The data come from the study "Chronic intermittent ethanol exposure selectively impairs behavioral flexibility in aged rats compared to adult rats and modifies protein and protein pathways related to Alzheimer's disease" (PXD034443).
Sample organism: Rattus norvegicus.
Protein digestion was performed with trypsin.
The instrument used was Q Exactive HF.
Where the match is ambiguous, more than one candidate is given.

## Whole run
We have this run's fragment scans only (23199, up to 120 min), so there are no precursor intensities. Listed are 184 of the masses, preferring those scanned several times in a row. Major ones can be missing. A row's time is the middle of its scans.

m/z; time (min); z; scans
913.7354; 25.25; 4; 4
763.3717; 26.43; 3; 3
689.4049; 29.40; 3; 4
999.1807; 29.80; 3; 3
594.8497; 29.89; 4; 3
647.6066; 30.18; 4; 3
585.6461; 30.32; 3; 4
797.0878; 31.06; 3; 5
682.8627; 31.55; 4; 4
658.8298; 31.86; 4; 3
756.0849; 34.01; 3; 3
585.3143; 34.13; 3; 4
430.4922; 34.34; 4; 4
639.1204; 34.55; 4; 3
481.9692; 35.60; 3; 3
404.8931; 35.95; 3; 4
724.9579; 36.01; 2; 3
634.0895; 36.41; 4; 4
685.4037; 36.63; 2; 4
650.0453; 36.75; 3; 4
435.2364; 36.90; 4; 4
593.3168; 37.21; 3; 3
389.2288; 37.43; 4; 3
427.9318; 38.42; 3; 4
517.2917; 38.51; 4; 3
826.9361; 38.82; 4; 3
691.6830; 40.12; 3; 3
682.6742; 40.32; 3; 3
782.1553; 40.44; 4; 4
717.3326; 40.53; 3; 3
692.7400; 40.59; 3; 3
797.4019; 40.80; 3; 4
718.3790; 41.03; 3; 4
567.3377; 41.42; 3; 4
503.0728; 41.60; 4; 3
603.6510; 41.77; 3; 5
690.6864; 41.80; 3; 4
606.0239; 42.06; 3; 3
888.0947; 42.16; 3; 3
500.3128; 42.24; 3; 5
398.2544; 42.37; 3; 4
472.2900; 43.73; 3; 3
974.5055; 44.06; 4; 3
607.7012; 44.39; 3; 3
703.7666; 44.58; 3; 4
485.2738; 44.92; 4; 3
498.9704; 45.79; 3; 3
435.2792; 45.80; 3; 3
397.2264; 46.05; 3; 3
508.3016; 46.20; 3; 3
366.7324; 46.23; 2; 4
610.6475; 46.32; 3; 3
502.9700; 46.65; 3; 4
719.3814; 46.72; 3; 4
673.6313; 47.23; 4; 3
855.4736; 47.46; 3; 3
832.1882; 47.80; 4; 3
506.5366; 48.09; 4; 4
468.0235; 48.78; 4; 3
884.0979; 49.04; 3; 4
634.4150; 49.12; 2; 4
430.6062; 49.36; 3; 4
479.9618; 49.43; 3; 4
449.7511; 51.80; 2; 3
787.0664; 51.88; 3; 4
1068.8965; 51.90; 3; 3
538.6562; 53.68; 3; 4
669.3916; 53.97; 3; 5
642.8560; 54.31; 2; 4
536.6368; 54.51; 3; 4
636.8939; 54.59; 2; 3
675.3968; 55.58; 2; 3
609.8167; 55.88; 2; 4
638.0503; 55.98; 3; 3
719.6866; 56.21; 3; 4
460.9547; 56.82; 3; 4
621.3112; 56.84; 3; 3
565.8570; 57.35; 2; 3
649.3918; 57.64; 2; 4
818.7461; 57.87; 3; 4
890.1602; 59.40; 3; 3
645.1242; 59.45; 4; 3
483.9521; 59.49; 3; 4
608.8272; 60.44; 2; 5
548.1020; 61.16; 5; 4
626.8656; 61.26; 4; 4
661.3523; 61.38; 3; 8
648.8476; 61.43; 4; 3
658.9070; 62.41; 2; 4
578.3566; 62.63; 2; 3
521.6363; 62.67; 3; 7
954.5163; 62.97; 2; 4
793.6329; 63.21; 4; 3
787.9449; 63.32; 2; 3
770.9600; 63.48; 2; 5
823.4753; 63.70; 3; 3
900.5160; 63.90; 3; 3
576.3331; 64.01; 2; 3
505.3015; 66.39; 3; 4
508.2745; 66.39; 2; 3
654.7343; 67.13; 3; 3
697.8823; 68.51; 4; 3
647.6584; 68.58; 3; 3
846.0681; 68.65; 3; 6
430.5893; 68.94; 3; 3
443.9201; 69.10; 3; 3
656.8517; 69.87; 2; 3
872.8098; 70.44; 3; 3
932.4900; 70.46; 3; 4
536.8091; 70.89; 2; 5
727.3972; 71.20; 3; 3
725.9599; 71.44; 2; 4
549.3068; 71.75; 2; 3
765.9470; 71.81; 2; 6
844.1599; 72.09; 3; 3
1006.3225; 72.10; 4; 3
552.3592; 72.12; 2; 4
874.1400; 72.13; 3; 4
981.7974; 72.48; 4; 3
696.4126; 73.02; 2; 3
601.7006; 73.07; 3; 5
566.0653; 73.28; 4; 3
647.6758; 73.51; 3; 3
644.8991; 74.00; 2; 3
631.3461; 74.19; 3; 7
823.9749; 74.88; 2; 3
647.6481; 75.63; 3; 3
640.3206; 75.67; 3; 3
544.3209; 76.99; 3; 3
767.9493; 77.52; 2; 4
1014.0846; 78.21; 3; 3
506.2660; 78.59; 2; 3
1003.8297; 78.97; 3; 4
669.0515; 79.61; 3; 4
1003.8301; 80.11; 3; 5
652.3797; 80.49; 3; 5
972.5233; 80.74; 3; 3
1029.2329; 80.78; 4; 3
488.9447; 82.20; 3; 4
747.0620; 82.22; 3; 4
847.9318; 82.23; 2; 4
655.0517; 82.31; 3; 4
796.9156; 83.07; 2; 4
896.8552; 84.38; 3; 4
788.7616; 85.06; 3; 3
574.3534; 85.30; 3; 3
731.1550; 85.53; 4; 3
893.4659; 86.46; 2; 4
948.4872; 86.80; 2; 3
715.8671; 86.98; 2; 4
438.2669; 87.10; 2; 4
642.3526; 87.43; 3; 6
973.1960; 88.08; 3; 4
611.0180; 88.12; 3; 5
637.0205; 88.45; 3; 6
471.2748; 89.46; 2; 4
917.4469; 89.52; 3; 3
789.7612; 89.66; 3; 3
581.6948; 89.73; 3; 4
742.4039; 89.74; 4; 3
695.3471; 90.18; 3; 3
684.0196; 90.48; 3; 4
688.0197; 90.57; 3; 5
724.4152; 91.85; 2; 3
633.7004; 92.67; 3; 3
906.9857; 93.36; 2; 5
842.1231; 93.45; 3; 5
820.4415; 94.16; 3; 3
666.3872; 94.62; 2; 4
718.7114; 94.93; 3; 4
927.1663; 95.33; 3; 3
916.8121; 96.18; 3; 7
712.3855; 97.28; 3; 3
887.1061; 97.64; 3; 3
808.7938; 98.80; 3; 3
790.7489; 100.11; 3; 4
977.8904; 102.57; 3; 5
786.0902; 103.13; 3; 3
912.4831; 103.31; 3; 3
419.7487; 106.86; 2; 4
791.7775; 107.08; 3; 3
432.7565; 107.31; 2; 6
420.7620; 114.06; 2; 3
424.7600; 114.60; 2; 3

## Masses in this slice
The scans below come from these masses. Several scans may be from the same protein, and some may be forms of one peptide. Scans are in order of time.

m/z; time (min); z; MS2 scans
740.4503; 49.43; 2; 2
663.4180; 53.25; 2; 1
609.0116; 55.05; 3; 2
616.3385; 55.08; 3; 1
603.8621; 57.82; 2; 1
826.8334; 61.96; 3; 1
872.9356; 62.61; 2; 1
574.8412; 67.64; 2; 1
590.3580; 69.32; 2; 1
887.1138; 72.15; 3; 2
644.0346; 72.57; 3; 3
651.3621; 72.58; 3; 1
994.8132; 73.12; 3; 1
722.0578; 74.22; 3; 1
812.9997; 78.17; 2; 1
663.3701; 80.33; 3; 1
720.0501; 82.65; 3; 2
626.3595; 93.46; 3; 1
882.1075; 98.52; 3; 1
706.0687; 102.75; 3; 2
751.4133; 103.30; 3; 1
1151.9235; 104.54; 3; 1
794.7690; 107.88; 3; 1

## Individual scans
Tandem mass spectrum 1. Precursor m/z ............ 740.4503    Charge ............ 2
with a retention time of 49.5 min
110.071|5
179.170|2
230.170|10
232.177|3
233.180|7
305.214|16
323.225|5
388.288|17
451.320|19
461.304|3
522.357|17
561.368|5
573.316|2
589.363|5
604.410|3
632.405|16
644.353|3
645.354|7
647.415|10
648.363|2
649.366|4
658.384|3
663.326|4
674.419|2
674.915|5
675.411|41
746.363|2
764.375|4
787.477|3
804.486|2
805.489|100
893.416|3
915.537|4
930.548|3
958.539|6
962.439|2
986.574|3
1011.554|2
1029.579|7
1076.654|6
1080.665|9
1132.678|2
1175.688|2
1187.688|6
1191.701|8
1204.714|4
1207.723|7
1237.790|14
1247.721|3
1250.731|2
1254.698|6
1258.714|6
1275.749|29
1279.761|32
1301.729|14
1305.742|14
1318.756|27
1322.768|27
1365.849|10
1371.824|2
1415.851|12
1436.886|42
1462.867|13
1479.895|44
Likeliest peptide: no reliable match

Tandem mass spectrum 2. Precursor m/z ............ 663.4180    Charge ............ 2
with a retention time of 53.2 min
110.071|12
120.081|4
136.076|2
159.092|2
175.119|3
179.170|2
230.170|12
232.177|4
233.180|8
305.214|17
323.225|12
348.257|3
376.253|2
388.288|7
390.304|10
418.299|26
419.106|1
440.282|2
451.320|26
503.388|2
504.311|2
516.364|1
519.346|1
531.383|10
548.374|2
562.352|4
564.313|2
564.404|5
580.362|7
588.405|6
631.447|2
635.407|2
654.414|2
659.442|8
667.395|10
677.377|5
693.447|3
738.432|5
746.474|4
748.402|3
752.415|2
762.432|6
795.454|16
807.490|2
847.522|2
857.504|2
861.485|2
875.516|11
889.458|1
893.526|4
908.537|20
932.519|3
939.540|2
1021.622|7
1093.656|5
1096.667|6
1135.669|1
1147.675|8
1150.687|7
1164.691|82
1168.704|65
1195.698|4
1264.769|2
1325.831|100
Likeliest peptide: (+304.21)-LLGASEK(+304.21) [0.99]
From: Polynucleotide 5'-hydroxyl-kinase NOL9 (Nol9, A0A8I5YBW7)
Interpreted peaks:
305.214,cleaved tag
390.304,a1
418.299,b1
451.320,y1
503.388,a2
531.383,b2
562.352,y2-18
580.362,y2
588.405,b3
631.447,a4
654.414,p-18^2
659.442,b4
667.395,y3
738.432,y4
746.474,b5
795.454,y5
847.522,a6
857.504,b6-18
875.516,b6
908.537,y6
1325.831,p

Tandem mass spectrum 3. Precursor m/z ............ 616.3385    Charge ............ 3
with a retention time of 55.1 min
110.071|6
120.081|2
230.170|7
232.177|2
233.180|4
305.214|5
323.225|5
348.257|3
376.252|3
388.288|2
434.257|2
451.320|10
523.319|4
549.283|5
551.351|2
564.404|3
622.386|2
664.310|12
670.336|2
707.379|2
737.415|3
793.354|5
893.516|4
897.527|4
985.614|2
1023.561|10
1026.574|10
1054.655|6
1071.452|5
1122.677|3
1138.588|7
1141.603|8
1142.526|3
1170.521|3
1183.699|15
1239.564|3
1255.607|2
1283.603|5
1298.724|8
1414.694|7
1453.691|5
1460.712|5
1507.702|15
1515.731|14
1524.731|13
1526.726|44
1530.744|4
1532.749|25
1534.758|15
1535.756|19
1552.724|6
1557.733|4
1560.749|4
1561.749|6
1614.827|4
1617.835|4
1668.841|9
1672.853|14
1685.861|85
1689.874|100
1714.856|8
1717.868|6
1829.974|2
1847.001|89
Likeliest peptide: no confident match

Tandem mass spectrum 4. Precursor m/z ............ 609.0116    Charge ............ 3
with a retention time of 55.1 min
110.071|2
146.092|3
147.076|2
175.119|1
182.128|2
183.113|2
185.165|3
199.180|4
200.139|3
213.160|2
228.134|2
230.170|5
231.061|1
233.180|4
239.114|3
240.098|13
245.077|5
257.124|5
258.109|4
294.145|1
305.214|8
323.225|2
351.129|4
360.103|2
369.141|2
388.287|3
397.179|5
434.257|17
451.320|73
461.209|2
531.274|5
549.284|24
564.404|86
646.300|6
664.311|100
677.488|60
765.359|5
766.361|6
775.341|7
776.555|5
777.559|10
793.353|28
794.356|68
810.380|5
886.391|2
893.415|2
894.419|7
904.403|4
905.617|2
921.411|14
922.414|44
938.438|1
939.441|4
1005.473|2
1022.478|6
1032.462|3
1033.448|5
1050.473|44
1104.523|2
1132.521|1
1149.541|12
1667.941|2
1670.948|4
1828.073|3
Likeliest peptide: (+304.21)-EDDEQQVIIK(+304.21) [0.99]
From: Dmx-like 2 (Dmxl2, F1M3W5)
Interpreted peaks:
185.165,int. VI-28
200.139,int. QV-28
213.160,int. VI
228.134,int. QV
231.061,int. DD
240.098,int. EQ-18
245.077,int. DE
257.124,int. QQ
258.109,int. EQ
305.214,cleaved tag
360.103,int. DDE
434.257,b1
451.320,y1
531.274,b2-18
549.284,b2
564.404,y2
646.300,b3-18
664.311,b3
677.488,y3
765.359,a4
775.341,b4-18
776.555,y4
793.353,b4
893.415,a5
921.411,b5

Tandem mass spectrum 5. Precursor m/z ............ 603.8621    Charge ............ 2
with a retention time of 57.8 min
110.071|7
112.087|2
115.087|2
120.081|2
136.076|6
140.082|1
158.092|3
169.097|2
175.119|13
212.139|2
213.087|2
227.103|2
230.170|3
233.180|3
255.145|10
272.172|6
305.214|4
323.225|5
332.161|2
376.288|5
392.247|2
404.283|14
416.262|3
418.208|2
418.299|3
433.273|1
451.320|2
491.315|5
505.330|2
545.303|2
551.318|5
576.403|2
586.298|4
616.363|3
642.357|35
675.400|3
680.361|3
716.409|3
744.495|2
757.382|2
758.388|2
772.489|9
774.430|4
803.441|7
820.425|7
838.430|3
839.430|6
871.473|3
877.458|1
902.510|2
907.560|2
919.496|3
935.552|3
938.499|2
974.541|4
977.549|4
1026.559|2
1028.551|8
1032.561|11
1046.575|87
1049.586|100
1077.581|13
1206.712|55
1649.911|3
Likeliest peptide: (+304.21)-VSLPAYPR [0.99]
From: Neurocan core protein (Ncan, P55067)
Interpreted peaks:
112.087,imm. R-17
136.076,imm. Y
158.092,y1-17
175.119,y1
255.145,y2-17
272.172,y2
305.214,cleaved tag
376.288,a1
404.283,b1
418.208,y3-17
491.315,b2
576.403,a3
586.298,y5-17
716.409,y6
744.495,a5
772.489,b5
803.441,y7
907.560,a6
935.552,b6
1206.712,p

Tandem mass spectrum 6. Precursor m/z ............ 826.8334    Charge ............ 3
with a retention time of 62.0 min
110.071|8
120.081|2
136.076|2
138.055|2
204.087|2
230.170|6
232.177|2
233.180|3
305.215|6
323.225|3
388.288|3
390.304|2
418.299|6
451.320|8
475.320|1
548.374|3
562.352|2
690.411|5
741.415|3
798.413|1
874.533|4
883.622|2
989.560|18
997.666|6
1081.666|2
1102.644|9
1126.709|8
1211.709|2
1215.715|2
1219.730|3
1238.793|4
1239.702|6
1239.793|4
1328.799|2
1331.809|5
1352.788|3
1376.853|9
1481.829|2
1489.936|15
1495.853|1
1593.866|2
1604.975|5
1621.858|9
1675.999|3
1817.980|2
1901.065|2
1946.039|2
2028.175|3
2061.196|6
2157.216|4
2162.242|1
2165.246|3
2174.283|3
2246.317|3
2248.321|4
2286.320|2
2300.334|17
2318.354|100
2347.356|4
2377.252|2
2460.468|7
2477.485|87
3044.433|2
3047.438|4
Likeliest peptide: (+304.21)-LGSQLADLHLENK(+304.21)K(+304.21) [0.99]
From: protein-ribulosamine 3-kinase (Fn3krp, F7F739)
Interpreted peaks:
110.071,imm. H
305.215,cleaved tag
390.304,a1
418.299,b1
451.320,y1
475.320,b2
562.352,b3
690.411,b4
741.415,b11^2
874.533,b6
883.622,y2
989.560,b7
997.666,y3
1102.644,b8
1126.709,y4
1211.709,a9
1239.702,b9
1239.793,y5
1352.788,b10
1376.853,y6
1481.829,b11
1489.936,y7
1604.975,y8
1675.999,y9
2028.175,b13
2061.196,y13

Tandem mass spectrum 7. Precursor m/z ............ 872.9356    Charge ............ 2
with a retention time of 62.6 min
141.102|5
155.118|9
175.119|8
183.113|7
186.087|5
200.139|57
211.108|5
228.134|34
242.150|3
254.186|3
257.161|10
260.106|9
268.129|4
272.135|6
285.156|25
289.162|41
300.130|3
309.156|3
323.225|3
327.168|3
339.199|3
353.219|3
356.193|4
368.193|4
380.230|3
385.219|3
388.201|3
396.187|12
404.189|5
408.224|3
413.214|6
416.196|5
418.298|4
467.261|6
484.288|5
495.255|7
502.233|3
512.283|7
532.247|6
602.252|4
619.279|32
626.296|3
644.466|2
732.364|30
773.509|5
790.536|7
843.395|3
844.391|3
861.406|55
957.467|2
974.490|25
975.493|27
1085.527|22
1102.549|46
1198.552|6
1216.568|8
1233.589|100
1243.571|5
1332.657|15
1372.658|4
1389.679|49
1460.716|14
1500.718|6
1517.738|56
Likeliest peptide: NIGAGVMQIEISQDNR [0.99]
From: Dmx-like 2 (Dmxl2, F1M3W5)
Interpreted peaks:
175.119,y1
186.087,int. GAG
200.139,a2
211.108,b2-17
228.134,b2
242.150,int. QI
257.161,a3
260.106,int. MQ
268.129,b3-17
272.135,y2-17
285.156,b3
289.162,y2
356.193,b4
385.219,a5
396.187,b5-17
404.189,y3
413.214,b5
416.196,int. GVMQ
484.288,a6
495.255,b6-17
502.233,int. MQIE
512.283,b6
532.247,y4
602.252,y5-17
619.279,y5
626.296,b7-17
732.364,y6
843.395,y7-18
844.391,y7-18 13C
861.406,y7
957.467,y8-17
974.490,y8
975.493,y8 13C
1085.527,y9-17
1102.549,y9
1216.568,y10-17
1233.589,y10
1332.657,y11
1372.658,y12-17
1389.679,y12
1460.716,y13
1500.718,y14-17
1517.738,y14

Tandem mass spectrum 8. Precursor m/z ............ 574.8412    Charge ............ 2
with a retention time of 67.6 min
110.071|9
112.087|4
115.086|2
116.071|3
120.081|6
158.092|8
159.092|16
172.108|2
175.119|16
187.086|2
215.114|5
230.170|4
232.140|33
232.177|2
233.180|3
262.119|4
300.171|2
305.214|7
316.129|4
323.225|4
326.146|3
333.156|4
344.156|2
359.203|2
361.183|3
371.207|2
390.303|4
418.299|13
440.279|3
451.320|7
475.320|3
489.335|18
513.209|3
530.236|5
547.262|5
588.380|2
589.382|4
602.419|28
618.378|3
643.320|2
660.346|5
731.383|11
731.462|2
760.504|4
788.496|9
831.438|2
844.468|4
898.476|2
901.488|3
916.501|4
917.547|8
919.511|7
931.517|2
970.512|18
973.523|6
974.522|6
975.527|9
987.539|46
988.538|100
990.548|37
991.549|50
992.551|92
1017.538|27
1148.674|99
Likeliest peptide: (+304.21)-LALWEGR [0.99]
From: FERM, ARHGEF and pleckstrin domain-containing protein 1 (Farp1, F1LYQ8)
Interpreted peaks:
112.087,imm. R-17
158.092,y1-17
159.092,imm. W
175.119,y1
215.114,y2-17
232.140,y2
305.214,cleaved tag
344.156,y3-17
361.183,y3
371.207,int. ALW
390.303,a1
418.299,b1
489.335,b2
530.236,y4-17
547.262,y4
602.419,b3
643.320,y5-17
660.346,y5
731.383,y6
760.504,a4
788.496,b4
917.547,b5
1148.674,p

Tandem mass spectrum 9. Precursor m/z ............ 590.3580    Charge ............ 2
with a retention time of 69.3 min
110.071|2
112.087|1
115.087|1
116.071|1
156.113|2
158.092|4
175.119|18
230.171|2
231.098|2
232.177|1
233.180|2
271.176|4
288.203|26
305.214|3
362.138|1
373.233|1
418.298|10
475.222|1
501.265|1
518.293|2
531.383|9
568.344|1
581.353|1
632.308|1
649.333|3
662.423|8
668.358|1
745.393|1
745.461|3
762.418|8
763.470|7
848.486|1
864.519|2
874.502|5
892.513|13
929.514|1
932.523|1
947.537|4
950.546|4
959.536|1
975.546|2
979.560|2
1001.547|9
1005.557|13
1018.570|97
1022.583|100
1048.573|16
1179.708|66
Likeliest peptide: (+304.21)-ILMTELR [0.99]
From: Dmx-like 2 (Dmxl2, F1M3W5)
Interpreted peaks:
112.087,imm. R-17
158.092,y1-17
175.119,y1
271.176,y2-17
288.203,y2
305.214,cleaved tag
362.138,int. MTE
418.298,b1
475.222,int. LMTE
501.265,y4-17
518.293,y4
531.383,b2
581.353,p-18^2
632.308,y5-17
649.333,y5
662.423,b3
745.393,y6-17
745.461,b4-18
762.418,y6
763.470,b4
864.519,a5
874.502,b5-18
892.513,b5
1179.708,p

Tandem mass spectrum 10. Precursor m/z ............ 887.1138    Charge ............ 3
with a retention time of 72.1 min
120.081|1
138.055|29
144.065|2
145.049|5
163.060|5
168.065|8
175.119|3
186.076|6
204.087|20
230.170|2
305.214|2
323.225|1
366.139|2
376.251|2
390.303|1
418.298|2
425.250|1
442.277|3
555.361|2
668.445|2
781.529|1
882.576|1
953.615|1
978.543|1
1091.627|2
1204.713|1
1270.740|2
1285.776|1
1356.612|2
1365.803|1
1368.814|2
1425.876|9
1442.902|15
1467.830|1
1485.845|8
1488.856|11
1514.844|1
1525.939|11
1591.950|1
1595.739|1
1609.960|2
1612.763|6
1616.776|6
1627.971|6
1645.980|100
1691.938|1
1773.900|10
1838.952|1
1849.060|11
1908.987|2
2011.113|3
Likeliest peptide: (+304.21)-AN(+1216.42)ATLLLGPLR [0.90]
From: Neurocan core protein (Ncan, P55067)
Interpreted peaks:
138.055,oxonium HexNAc fragment
144.065,oxonium HexNAc fragment
168.065,oxonium HexNAc-2H2O
175.119,y1
186.076,oxonium HexNAc-H2O
204.087,oxonium HexNAc
305.214,cleaved tag
366.139,oxonium HexHexNAc
376.251,b1
425.250,y4-17
442.277,y4
555.361,y5
668.445,y6
781.529,y7
882.576,y8
953.615,y9
1442.902,Y0
1645.980,Y1
1849.060,Y2
2011.113,Y3

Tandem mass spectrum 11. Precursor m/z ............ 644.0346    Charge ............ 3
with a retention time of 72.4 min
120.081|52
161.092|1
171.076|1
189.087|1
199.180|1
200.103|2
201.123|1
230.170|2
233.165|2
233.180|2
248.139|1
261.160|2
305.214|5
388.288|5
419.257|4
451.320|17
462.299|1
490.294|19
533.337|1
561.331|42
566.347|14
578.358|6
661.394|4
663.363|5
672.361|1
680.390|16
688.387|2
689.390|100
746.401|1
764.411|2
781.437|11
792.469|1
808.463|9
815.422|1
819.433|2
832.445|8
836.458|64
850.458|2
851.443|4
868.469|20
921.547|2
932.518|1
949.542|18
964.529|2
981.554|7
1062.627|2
Likeliest peptide: (+304.21)-NAAQFLLSTNDK(+304.21) [0.99]
From: Serine/threonine-protein phosphatase 2A 55 kDa regulatory subunit B alpha isoform (Ppp2r2a, P36876)
Interpreted peaks:
120.081,imm. F
161.092,int. ST-28
171.076,int. ST-18
189.087,int. ST
200.103,int. AQ
201.123,int. LS
233.165,int. FL-28
261.160,int. FL
305.214,cleaved tag
419.257,b1
451.320,y1
462.299,a2
490.294,b2
533.337,a3
561.331,b3
566.347,y2
661.394,a4
663.363,y3-17
672.361,b4-17
680.390,y3
689.390,b4
764.411,y4-17
781.437,y4
808.463,a5
819.433,b5-17
836.458,b5
850.458,y5-18
851.443,y5-17
868.469,y5
921.547,a6
932.518,b6-17
949.542,b6
964.529,y6-17
981.554,y6
1062.627,b7

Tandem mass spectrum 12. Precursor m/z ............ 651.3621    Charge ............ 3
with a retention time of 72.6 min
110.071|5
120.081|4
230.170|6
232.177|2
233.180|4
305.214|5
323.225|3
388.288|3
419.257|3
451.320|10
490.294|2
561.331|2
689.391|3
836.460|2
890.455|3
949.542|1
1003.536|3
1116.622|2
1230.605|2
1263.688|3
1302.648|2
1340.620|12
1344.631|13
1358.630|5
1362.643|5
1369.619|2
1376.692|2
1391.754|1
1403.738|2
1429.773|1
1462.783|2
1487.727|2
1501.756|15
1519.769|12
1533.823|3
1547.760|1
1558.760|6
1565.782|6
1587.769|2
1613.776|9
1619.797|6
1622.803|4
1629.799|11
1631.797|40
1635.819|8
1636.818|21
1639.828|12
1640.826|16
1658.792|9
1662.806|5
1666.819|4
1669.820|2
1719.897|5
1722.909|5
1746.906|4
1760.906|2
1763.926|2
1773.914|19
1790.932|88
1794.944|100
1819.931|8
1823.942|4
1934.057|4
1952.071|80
Likeliest peptide: (+304.21)-NAAQFLLSTNDK(+304.21) with a sodium ion in place of a proton (+21.982 Da); the site is not settled [0.40] or another sequence or form [0.60]
From: Serine/threonine-protein phosphatase 2A 55 kDa regulatory subunit B alpha isoform (Ppp2r2a, P36876), if the peptide is right
Interpreted peaks:
120.081,imm. F
305.214,cleaved tag
419.257,b1
451.320,y1
490.294,b2
561.331,b3
689.391,b4
836.460,b5
890.455,y5
949.542,b6
1003.536,y6
1116.622,y7
1263.688,y8
1391.754,y9
1462.783,y10
1501.756,b11
1533.823,y11
1952.071,p

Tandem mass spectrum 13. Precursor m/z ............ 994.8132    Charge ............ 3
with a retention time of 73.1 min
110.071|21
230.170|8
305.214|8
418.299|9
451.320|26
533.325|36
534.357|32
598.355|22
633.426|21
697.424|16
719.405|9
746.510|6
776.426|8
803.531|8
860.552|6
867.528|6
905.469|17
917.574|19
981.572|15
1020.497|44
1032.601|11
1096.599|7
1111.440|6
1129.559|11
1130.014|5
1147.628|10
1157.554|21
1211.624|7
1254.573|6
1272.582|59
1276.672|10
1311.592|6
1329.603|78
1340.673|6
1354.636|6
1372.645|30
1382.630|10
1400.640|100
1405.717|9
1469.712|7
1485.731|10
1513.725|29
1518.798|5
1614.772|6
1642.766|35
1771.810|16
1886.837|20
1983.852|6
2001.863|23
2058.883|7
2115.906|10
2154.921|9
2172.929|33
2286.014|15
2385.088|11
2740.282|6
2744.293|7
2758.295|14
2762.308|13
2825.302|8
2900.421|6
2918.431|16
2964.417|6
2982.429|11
Likeliest peptide: (+304.21)-LDWGEDHDGALEEDDGGGLVM(+15.99)K(+304.21) [0.99]
From: Dmx-like 2 (Dmxl2, F1M3W5)
Interpreted peaks:
110.071,imm. H
305.214,cleaved tag
418.299,b1
451.320,y1
533.325,b2
534.357,y2-64
598.355,y2
633.426,y3-64
697.424,y3
719.405,b3
746.510,y4-64
776.426,b4
803.531,y5-64
860.552,y6-64
867.528,y5
905.469,b5
917.574,y7-64
981.572,y7
1020.497,b6
1032.601,y8-64
1096.599,y8
1129.559,a7
1147.628,y9-64
1157.554,b7
1211.624,y9
1254.573,b8-18
1272.582,b8
1276.672,y10-64
1311.592,b9-18
1329.603,b9
1340.673,y10
1372.645,a10
1382.630,b10-18
1400.640,b10
1405.717,y11-64
1469.712,y11
1485.731,a11
1513.725,b11
1518.798,y12-64
1614.772,a12
1642.766,b12
1771.810,b13
1886.837,b14
1983.852,b15-18
2001.863,b15
2058.883,b16
2115.906,b17
2154.921,b18-18
2172.929,b18
2286.014,b19
2385.088,b20
2982.429,p

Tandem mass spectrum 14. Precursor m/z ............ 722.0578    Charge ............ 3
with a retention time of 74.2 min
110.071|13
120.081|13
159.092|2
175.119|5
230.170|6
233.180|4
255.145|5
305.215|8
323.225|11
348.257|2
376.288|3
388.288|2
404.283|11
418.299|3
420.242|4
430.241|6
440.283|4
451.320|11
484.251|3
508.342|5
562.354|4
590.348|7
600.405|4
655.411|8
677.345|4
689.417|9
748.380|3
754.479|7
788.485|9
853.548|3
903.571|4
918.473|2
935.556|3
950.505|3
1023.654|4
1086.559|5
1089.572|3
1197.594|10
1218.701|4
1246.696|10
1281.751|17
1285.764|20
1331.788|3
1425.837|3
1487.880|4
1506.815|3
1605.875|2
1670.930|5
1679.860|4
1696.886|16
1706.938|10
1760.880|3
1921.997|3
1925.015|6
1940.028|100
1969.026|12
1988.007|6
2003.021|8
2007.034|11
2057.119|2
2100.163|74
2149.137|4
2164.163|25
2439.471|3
Likeliest peptide: (+304.21)-VPVFRPMDLM(+15.99)VEASPR [0.90]
From: Serine/threonine-protein phosphatase 2A 55 kDa regulatory subunit B alpha isoform (Ppp2r2a, P36876)
Interpreted peaks:
120.081,imm. F
175.119,y1
255.145,y2-17
305.215,cleaved tag
376.288,a1
404.283,b1
430.241,y4
600.405,b3
903.571,b5
918.473,y8
1197.594,y11-64
1218.701,a8
1246.696,b8
1506.815,b10
1605.875,b11
1670.930,b12-64
1696.886,y15-64
1760.880,y15
2164.163,p
Likely also present: (+304.21)-DGLVVFGK(+304.21) (2+, m/z 721.95): y1 451.320, y2 508.342, b3 590.348, y3 655.411, b4 689.417, y4 754.479, b5 788.485, y5 853.548, b6 935.556, y7 1023.654

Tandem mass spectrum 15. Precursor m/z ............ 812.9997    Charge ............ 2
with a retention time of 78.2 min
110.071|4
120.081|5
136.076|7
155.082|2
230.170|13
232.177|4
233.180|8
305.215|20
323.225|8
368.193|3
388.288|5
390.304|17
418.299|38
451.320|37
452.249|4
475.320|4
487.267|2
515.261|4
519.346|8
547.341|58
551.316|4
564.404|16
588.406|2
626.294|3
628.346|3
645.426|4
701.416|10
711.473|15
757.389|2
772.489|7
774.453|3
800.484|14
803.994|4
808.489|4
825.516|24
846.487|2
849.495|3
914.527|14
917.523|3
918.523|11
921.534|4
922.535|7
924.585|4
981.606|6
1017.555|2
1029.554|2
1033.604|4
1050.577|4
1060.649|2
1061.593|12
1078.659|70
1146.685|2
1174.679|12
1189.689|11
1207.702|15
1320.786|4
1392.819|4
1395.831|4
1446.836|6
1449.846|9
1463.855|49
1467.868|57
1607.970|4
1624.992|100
Likeliest peptide: (+304.21)-IEPGVNFLK(+304.21) [0.99]
From: Lman2 protein (Lman2, B0BNG3)
Interpreted peaks:
120.081,imm. F
155.082,int. PG
305.215,cleaved tag
368.193,int. PGVN
390.304,a1
418.299,b1
451.320,y1
515.261,int. PGVNF
519.346,a2
547.341,b2
564.404,y2
628.346,int. PGVNFL
701.416,b4
711.473,y3
772.489,a5
800.484,b5
803.994,p-18^2
808.489,y4-17
825.516,y4
914.527,b6
924.585,y5
981.606,y6
1033.604,a7
1061.593,b7
1078.659,y7
1146.685,a8
1174.679,b8
1189.689,y8-18
1207.702,y8
1624.992,p

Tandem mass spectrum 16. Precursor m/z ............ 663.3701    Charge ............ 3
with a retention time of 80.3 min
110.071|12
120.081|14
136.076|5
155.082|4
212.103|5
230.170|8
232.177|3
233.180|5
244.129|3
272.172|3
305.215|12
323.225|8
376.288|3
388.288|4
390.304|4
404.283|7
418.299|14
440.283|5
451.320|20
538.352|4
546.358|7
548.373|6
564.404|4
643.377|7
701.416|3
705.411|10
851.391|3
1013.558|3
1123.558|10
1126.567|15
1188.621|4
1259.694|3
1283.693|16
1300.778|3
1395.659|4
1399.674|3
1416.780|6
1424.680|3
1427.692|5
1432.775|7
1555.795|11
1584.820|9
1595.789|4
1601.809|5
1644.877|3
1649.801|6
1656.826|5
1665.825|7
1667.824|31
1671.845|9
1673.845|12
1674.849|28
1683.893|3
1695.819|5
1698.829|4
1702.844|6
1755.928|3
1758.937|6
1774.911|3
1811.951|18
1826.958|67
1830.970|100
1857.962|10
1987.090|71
Likeliest peptide: unassigned

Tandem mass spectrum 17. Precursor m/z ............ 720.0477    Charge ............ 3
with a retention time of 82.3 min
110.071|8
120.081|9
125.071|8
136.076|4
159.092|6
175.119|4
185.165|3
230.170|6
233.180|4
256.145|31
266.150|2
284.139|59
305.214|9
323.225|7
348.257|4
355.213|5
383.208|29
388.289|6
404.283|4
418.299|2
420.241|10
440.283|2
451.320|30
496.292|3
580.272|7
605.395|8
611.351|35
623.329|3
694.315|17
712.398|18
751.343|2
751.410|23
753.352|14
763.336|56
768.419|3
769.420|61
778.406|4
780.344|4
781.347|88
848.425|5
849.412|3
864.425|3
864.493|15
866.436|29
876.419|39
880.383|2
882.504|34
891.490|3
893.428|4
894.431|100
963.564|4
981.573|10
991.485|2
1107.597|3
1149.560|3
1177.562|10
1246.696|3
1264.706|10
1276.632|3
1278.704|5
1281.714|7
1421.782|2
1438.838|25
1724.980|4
Likeliest peptide: (+304.21)-DC(+57.02)NSIPWVLGTC(+57.02)K(+304.21) [0.99]
From: Ephrin type-A receptor 6 (Epha6, P54758)
Interpreted peaks:
159.092,imm. W
256.145,int. PW-28
284.139,int. PW
305.214,cleaved tag
383.208,int. PWV
420.241,b1
451.320,y1
496.292,int. IPWV
580.272,b2
611.351,y2
694.315,b3
712.398,y3
751.410,y4-18
753.352,a4
763.336,b4-18
769.420,y4
781.347,b4
864.493,y5-18
866.436,a5
876.419,b5-18
882.504,y5
894.431,b5
963.564,y6-18
981.573,y6
991.485,b6
1177.562,b7
1246.696,y8-18
1264.706,y8
1276.632,b8

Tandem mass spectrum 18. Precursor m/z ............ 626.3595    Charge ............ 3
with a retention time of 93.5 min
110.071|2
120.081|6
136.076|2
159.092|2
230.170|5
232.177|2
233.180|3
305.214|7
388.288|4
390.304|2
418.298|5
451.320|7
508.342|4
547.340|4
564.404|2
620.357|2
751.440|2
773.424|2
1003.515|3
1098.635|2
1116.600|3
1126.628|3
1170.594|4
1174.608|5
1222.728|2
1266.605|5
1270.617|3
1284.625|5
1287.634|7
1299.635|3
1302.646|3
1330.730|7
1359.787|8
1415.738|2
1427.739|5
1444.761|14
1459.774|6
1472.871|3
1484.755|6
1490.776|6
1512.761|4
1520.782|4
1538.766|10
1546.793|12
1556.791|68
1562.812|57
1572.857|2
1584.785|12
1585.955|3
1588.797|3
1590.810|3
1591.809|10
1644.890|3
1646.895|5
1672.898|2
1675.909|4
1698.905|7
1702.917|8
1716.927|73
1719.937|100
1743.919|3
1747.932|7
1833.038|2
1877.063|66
Likeliest peptide: (+304.21)-IETLLTEWNK(+304.21), carrying a sodium ion in place of a proton (+21.982 Da) at an undetermined site [0.40] or another sequence or form [0.60]
From: Dmx-like 2 (Dmxl2, F1M3W5), if the peptide is right
Interpreted peaks:
159.092,imm. W
305.214,cleaved tag
390.304,a1
418.298,b1
451.320,y1
547.340,b2
620.357,p-18^3
751.440,y3
1003.515,y5
1098.635,a7
1116.600,y6
1126.628,b7
1330.730,y8
1459.774,y9
1877.063,p

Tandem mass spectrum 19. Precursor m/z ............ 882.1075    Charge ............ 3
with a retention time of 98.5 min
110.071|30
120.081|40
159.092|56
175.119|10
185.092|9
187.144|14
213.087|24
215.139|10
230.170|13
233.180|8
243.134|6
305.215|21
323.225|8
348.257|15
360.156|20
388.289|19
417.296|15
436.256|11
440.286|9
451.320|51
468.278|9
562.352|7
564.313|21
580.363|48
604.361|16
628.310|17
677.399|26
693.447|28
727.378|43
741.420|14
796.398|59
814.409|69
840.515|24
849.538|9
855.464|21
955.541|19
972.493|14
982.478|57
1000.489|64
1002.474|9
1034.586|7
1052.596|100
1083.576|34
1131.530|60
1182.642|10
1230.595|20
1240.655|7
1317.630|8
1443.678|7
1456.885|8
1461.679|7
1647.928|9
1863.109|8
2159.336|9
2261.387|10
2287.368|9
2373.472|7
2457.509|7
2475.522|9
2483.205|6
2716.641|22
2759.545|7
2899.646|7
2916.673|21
Likeliest peptide: (+304.21)-YC(+57.02)VSWMVSSGMPDFLEK(+304.21) [0.99]
From: StAR-related lipid transfer domain containing 7 (Stard7, D3ZXY9)
Interpreted peaks:
120.081,imm. F
159.092,imm. W
185.092,int. PD-28
213.087,int. PD
215.139,int. LE-28
243.134,int. LE
305.215,cleaved tag
360.156,int. PDF
440.286,a1
451.320,y1
468.278,b1
562.352,y2-18
580.363,y2
628.310,b2
693.447,y3
727.378,b3
796.398,b4-18
814.409,b4
840.515,y4
955.541,y5
972.493,a5
982.478,b5-18
1000.489,b5
1034.586,y6-18
1052.596,y6
1131.530,b6
1230.595,b7
1240.655,y8
1317.630,b8
1443.678,b10-18
1461.679,b10

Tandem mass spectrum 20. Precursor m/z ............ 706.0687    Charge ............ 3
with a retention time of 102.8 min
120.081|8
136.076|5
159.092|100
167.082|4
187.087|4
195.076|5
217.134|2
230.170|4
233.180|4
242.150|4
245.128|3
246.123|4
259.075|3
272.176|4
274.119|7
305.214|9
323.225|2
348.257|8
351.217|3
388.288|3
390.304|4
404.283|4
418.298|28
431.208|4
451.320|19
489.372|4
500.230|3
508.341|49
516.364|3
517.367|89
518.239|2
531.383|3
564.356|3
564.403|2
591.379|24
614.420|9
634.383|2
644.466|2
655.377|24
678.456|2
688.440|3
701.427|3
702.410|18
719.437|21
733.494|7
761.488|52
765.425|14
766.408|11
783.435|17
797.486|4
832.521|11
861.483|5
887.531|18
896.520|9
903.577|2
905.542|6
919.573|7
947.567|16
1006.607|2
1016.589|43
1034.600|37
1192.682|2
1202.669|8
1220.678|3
Likeliest peptide: (+304.21)-LVPFWSWLQM(+15.99)GK(+304.21) [0.99]
From: Dolichyl-phosphate beta-glucosyltransferase (Alg5, A6JVD5)
Interpreted peaks:
120.081,imm. F
159.092,imm. W
217.134,int. PF-28
242.150,int. LQ
245.128,int. PF
246.123,int. WS-28
274.119,int. WS
305.214,cleaved tag
390.304,a1
418.298,b1
431.208,int. PFW
451.320,y1
489.372,a2
508.341,y2
517.367,b2
518.239,int. PFWS
591.379,y3-64
614.420,b3
655.377,y3
719.437,y4-64
733.494,a4
761.488,b4
765.425,y4-18
766.408,y4-17
783.435,y4
832.521,y5-64
896.520,y5
919.573,a5
947.567,b5
1006.607,a6
1016.589,b6-18
1034.600,b6
1192.682,a7
1202.669,b7-18
1220.678,b7

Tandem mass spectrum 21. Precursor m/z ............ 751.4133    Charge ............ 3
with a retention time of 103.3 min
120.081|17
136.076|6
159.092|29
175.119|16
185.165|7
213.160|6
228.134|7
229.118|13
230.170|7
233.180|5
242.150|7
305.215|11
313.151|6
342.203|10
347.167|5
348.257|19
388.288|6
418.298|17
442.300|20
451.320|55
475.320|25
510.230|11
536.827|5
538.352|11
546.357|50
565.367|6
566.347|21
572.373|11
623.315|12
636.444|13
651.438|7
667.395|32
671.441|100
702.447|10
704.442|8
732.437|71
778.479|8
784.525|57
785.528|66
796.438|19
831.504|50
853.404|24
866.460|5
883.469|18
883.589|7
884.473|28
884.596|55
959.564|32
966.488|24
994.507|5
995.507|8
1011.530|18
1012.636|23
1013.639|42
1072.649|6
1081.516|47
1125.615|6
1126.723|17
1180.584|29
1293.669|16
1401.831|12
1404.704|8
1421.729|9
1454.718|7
Likeliest peptide: (+304.21)-LQWVQLVDLTEIYGDR [0.99]
From: General transcription factor IIIC subunit 4 (Gtf3c4, A0A8I6AGY8)
Interpreted peaks:
136.076,imm. Y
159.092,imm. W
175.119,y1
305.215,cleaved tag
347.167,y3
418.298,b1
510.230,y4
546.357,b2
623.315,y5
704.442,a3
732.437,b3
831.504,b4
853.404,y7
959.564,b5
966.488,y8
1072.649,b6
1081.516,y9
1180.584,y10
1293.669,y11
1404.704,y12-17
1421.729,y12

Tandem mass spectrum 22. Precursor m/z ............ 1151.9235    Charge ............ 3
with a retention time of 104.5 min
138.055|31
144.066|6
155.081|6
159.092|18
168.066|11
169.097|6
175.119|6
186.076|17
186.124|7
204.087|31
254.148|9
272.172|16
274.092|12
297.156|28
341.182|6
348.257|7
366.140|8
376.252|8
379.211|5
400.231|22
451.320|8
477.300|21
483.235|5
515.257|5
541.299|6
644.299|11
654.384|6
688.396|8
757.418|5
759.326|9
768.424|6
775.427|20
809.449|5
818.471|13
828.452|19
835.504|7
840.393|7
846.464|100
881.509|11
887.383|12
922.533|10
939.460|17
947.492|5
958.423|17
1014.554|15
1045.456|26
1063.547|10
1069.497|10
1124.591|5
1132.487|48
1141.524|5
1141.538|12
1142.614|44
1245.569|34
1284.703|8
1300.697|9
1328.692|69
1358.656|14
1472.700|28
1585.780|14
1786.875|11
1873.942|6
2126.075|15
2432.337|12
Likeliest peptide: (+304.21)-ATPNSAPAQWPGVSSLINLLSSAQDEDQPR [0.99]
From: Dmx-like 2 (Dmxl2, F1M3W5)
Interpreted peaks:
155.081,int. PG
159.092,imm. W
169.097,int. AP
175.119,y1
254.148,int. PGV
272.172,y2
297.156,int. PAQ
341.182,int. PGVS
348.257,a1
376.252,b1
400.231,y3
477.300,b2
483.235,int. PAQW
515.257,y4
541.299,int. PGVSSL
644.299,y5
688.396,b4
757.418,b5-18
759.326,y6
775.427,b5
818.471,a6
828.452,b6-18
846.464,b6
887.383,y7
958.423,y8
1014.554,b8
1045.456,y9
1063.547,y20^2
1132.487,y10
1142.614,b9
1245.569,y11
1300.697,a10
1328.692,b10
1358.656,y12
1472.700,y13
1585.780,y14
2126.075,y20

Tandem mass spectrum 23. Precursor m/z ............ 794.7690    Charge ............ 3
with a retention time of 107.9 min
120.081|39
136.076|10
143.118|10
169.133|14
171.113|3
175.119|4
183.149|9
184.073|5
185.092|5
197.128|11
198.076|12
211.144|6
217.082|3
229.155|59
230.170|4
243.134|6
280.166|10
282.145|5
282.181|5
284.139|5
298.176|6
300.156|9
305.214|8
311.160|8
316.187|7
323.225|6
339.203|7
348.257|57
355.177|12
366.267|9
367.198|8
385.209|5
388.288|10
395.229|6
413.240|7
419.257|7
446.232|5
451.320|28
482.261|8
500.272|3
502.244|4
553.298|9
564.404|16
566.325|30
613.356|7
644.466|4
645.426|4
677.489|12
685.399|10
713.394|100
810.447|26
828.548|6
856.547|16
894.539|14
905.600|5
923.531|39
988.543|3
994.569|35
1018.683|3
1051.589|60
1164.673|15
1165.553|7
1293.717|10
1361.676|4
Likeliest peptide: (+304.21)-NFFPIAGLEFSELPVTSPL [0.99]
From: Dmx-like 2 (Dmxl2, F1M3W5)
Interpreted peaks:
120.081,imm. F
143.118,int. GL-28
169.133,int. PV-28
171.113,int. GL
185.092,int. SP
197.128,int. PV
211.144,y2-18
217.082,int. SE
229.155,y2
243.134,int. LE
282.145,int. GLE-18
282.181,int. PIA
298.176,y3-18
300.156,int. GLE
305.214,cleaved tag
316.187,y3
339.203,int. PIAG
385.209,int. PVTS
419.257,b1
482.261,int. PVTSP
566.325,b2
613.356,y6
685.399,a3
713.394,b3
810.447,b4
923.531,b5
994.569,b6
1051.589,b7
1164.673,b8
1293.717,b9

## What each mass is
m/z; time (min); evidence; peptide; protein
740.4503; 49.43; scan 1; unknown; -
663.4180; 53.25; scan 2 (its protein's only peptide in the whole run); (+304.21)-LLGASEK(+304.21); Nol9 (rests on one peptide)
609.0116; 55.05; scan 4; (+304.21)-EDDEQQVIIK(+304.21); Dmxl2
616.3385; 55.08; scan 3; unknown; -
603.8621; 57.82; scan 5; (+304.21)-VSLPAYPR; Ncan
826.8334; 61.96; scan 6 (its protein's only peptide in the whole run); (+304.21)-LGSQLADLHLENK(+304.21)K(+304.21); Fn3krp (rests on one peptide)
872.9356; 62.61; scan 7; NIGAGVMQIEISQDNR; Dmxl2
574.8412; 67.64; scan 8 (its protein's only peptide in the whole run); (+304.21)-LALWEGR; Farp1 (rests on one peptide)
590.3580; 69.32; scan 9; (+304.21)-ILMTELR; Dmxl2
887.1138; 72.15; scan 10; (+304.21)-AN(+1216.42)ATLLLGPLR; Ncan
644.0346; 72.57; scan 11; (+304.21)-NAAQFLLSTNDK(+304.21); Ppp2r2a
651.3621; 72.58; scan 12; (+304.21)-NAAQFLLSTNDK(+304.21) with a sodium ion in place of a proton (+21.982 Da) (unlocalised) (only a guess); Ppp2r2a, if the peptide is right
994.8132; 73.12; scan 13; (+304.21)-LDWGEDHDGALEEDDGGGLVM(+15.99)K(+304.21); Dmxl2
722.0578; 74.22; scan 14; (+304.21)-VPVFRPMDLM(+15.99)VEASPR; Ppp2r2a
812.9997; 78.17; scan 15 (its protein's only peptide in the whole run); (+304.21)-IEPGVNFLK(+304.21); Lman2 (rests on one peptide)
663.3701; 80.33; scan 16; unknown; -
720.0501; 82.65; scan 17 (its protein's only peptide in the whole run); (+304.21)-DC(+57.02)NSIPWVLGTC(+57.02)K(+304.21); Epha6 (rests on one peptide)
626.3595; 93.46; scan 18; (+304.21)-IETLLTEWNK(+304.21), carrying a sodium ion in place of a proton (+21.982 Da) at an undetermined site (only a guess); Dmxl2, if the peptide is right
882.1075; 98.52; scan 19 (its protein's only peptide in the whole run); (+304.21)-YC(+57.02)VSWMVSSGMPDFLEK(+304.21); Stard7 (rests on one peptide)
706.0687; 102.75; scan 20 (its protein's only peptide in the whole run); (+304.21)-LVPFWSWLQM(+15.99)GK(+304.21); Alg5 (rests on one peptide)
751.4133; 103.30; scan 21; (+304.21)-LQWVQLVDLTEIYGDR; Gtf3c4
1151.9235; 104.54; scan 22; (+304.21)-ATPNSAPAQWPGVSSLINLLSSAQDEDQPR; Dmxl2
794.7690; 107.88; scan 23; (+304.21)-NFFPIAGLEFSELPVTSPL; Dmxl2

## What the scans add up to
- Scans 4, 7, 9, 13, 22 and 23: 6 peptides of Dmx-like 2 (Dmxl2, F1M3W5). These scans cover residues 1823-1832, 1977-1998, 2047-2053, 2308-2337, 2523-2541 and 3012-3027 of its 3056 residues. Scan 18 may belong here too.
- Scans 5 and 10: 2 peptides of Neurocan core protein (Ncan, P55067). These scans cover residues 110-117 and 120-130 of its 1257 residues.
- Scans 11 and 14: 2 peptides of Serine/threonine-protein phosphatase 2A 55 kDa regulatory subunit B alpha isoform (Ppp2r2a, P36876). These scans cover residues 106-117 and 154-169 of its 447 residues. Scan 12 may belong here too.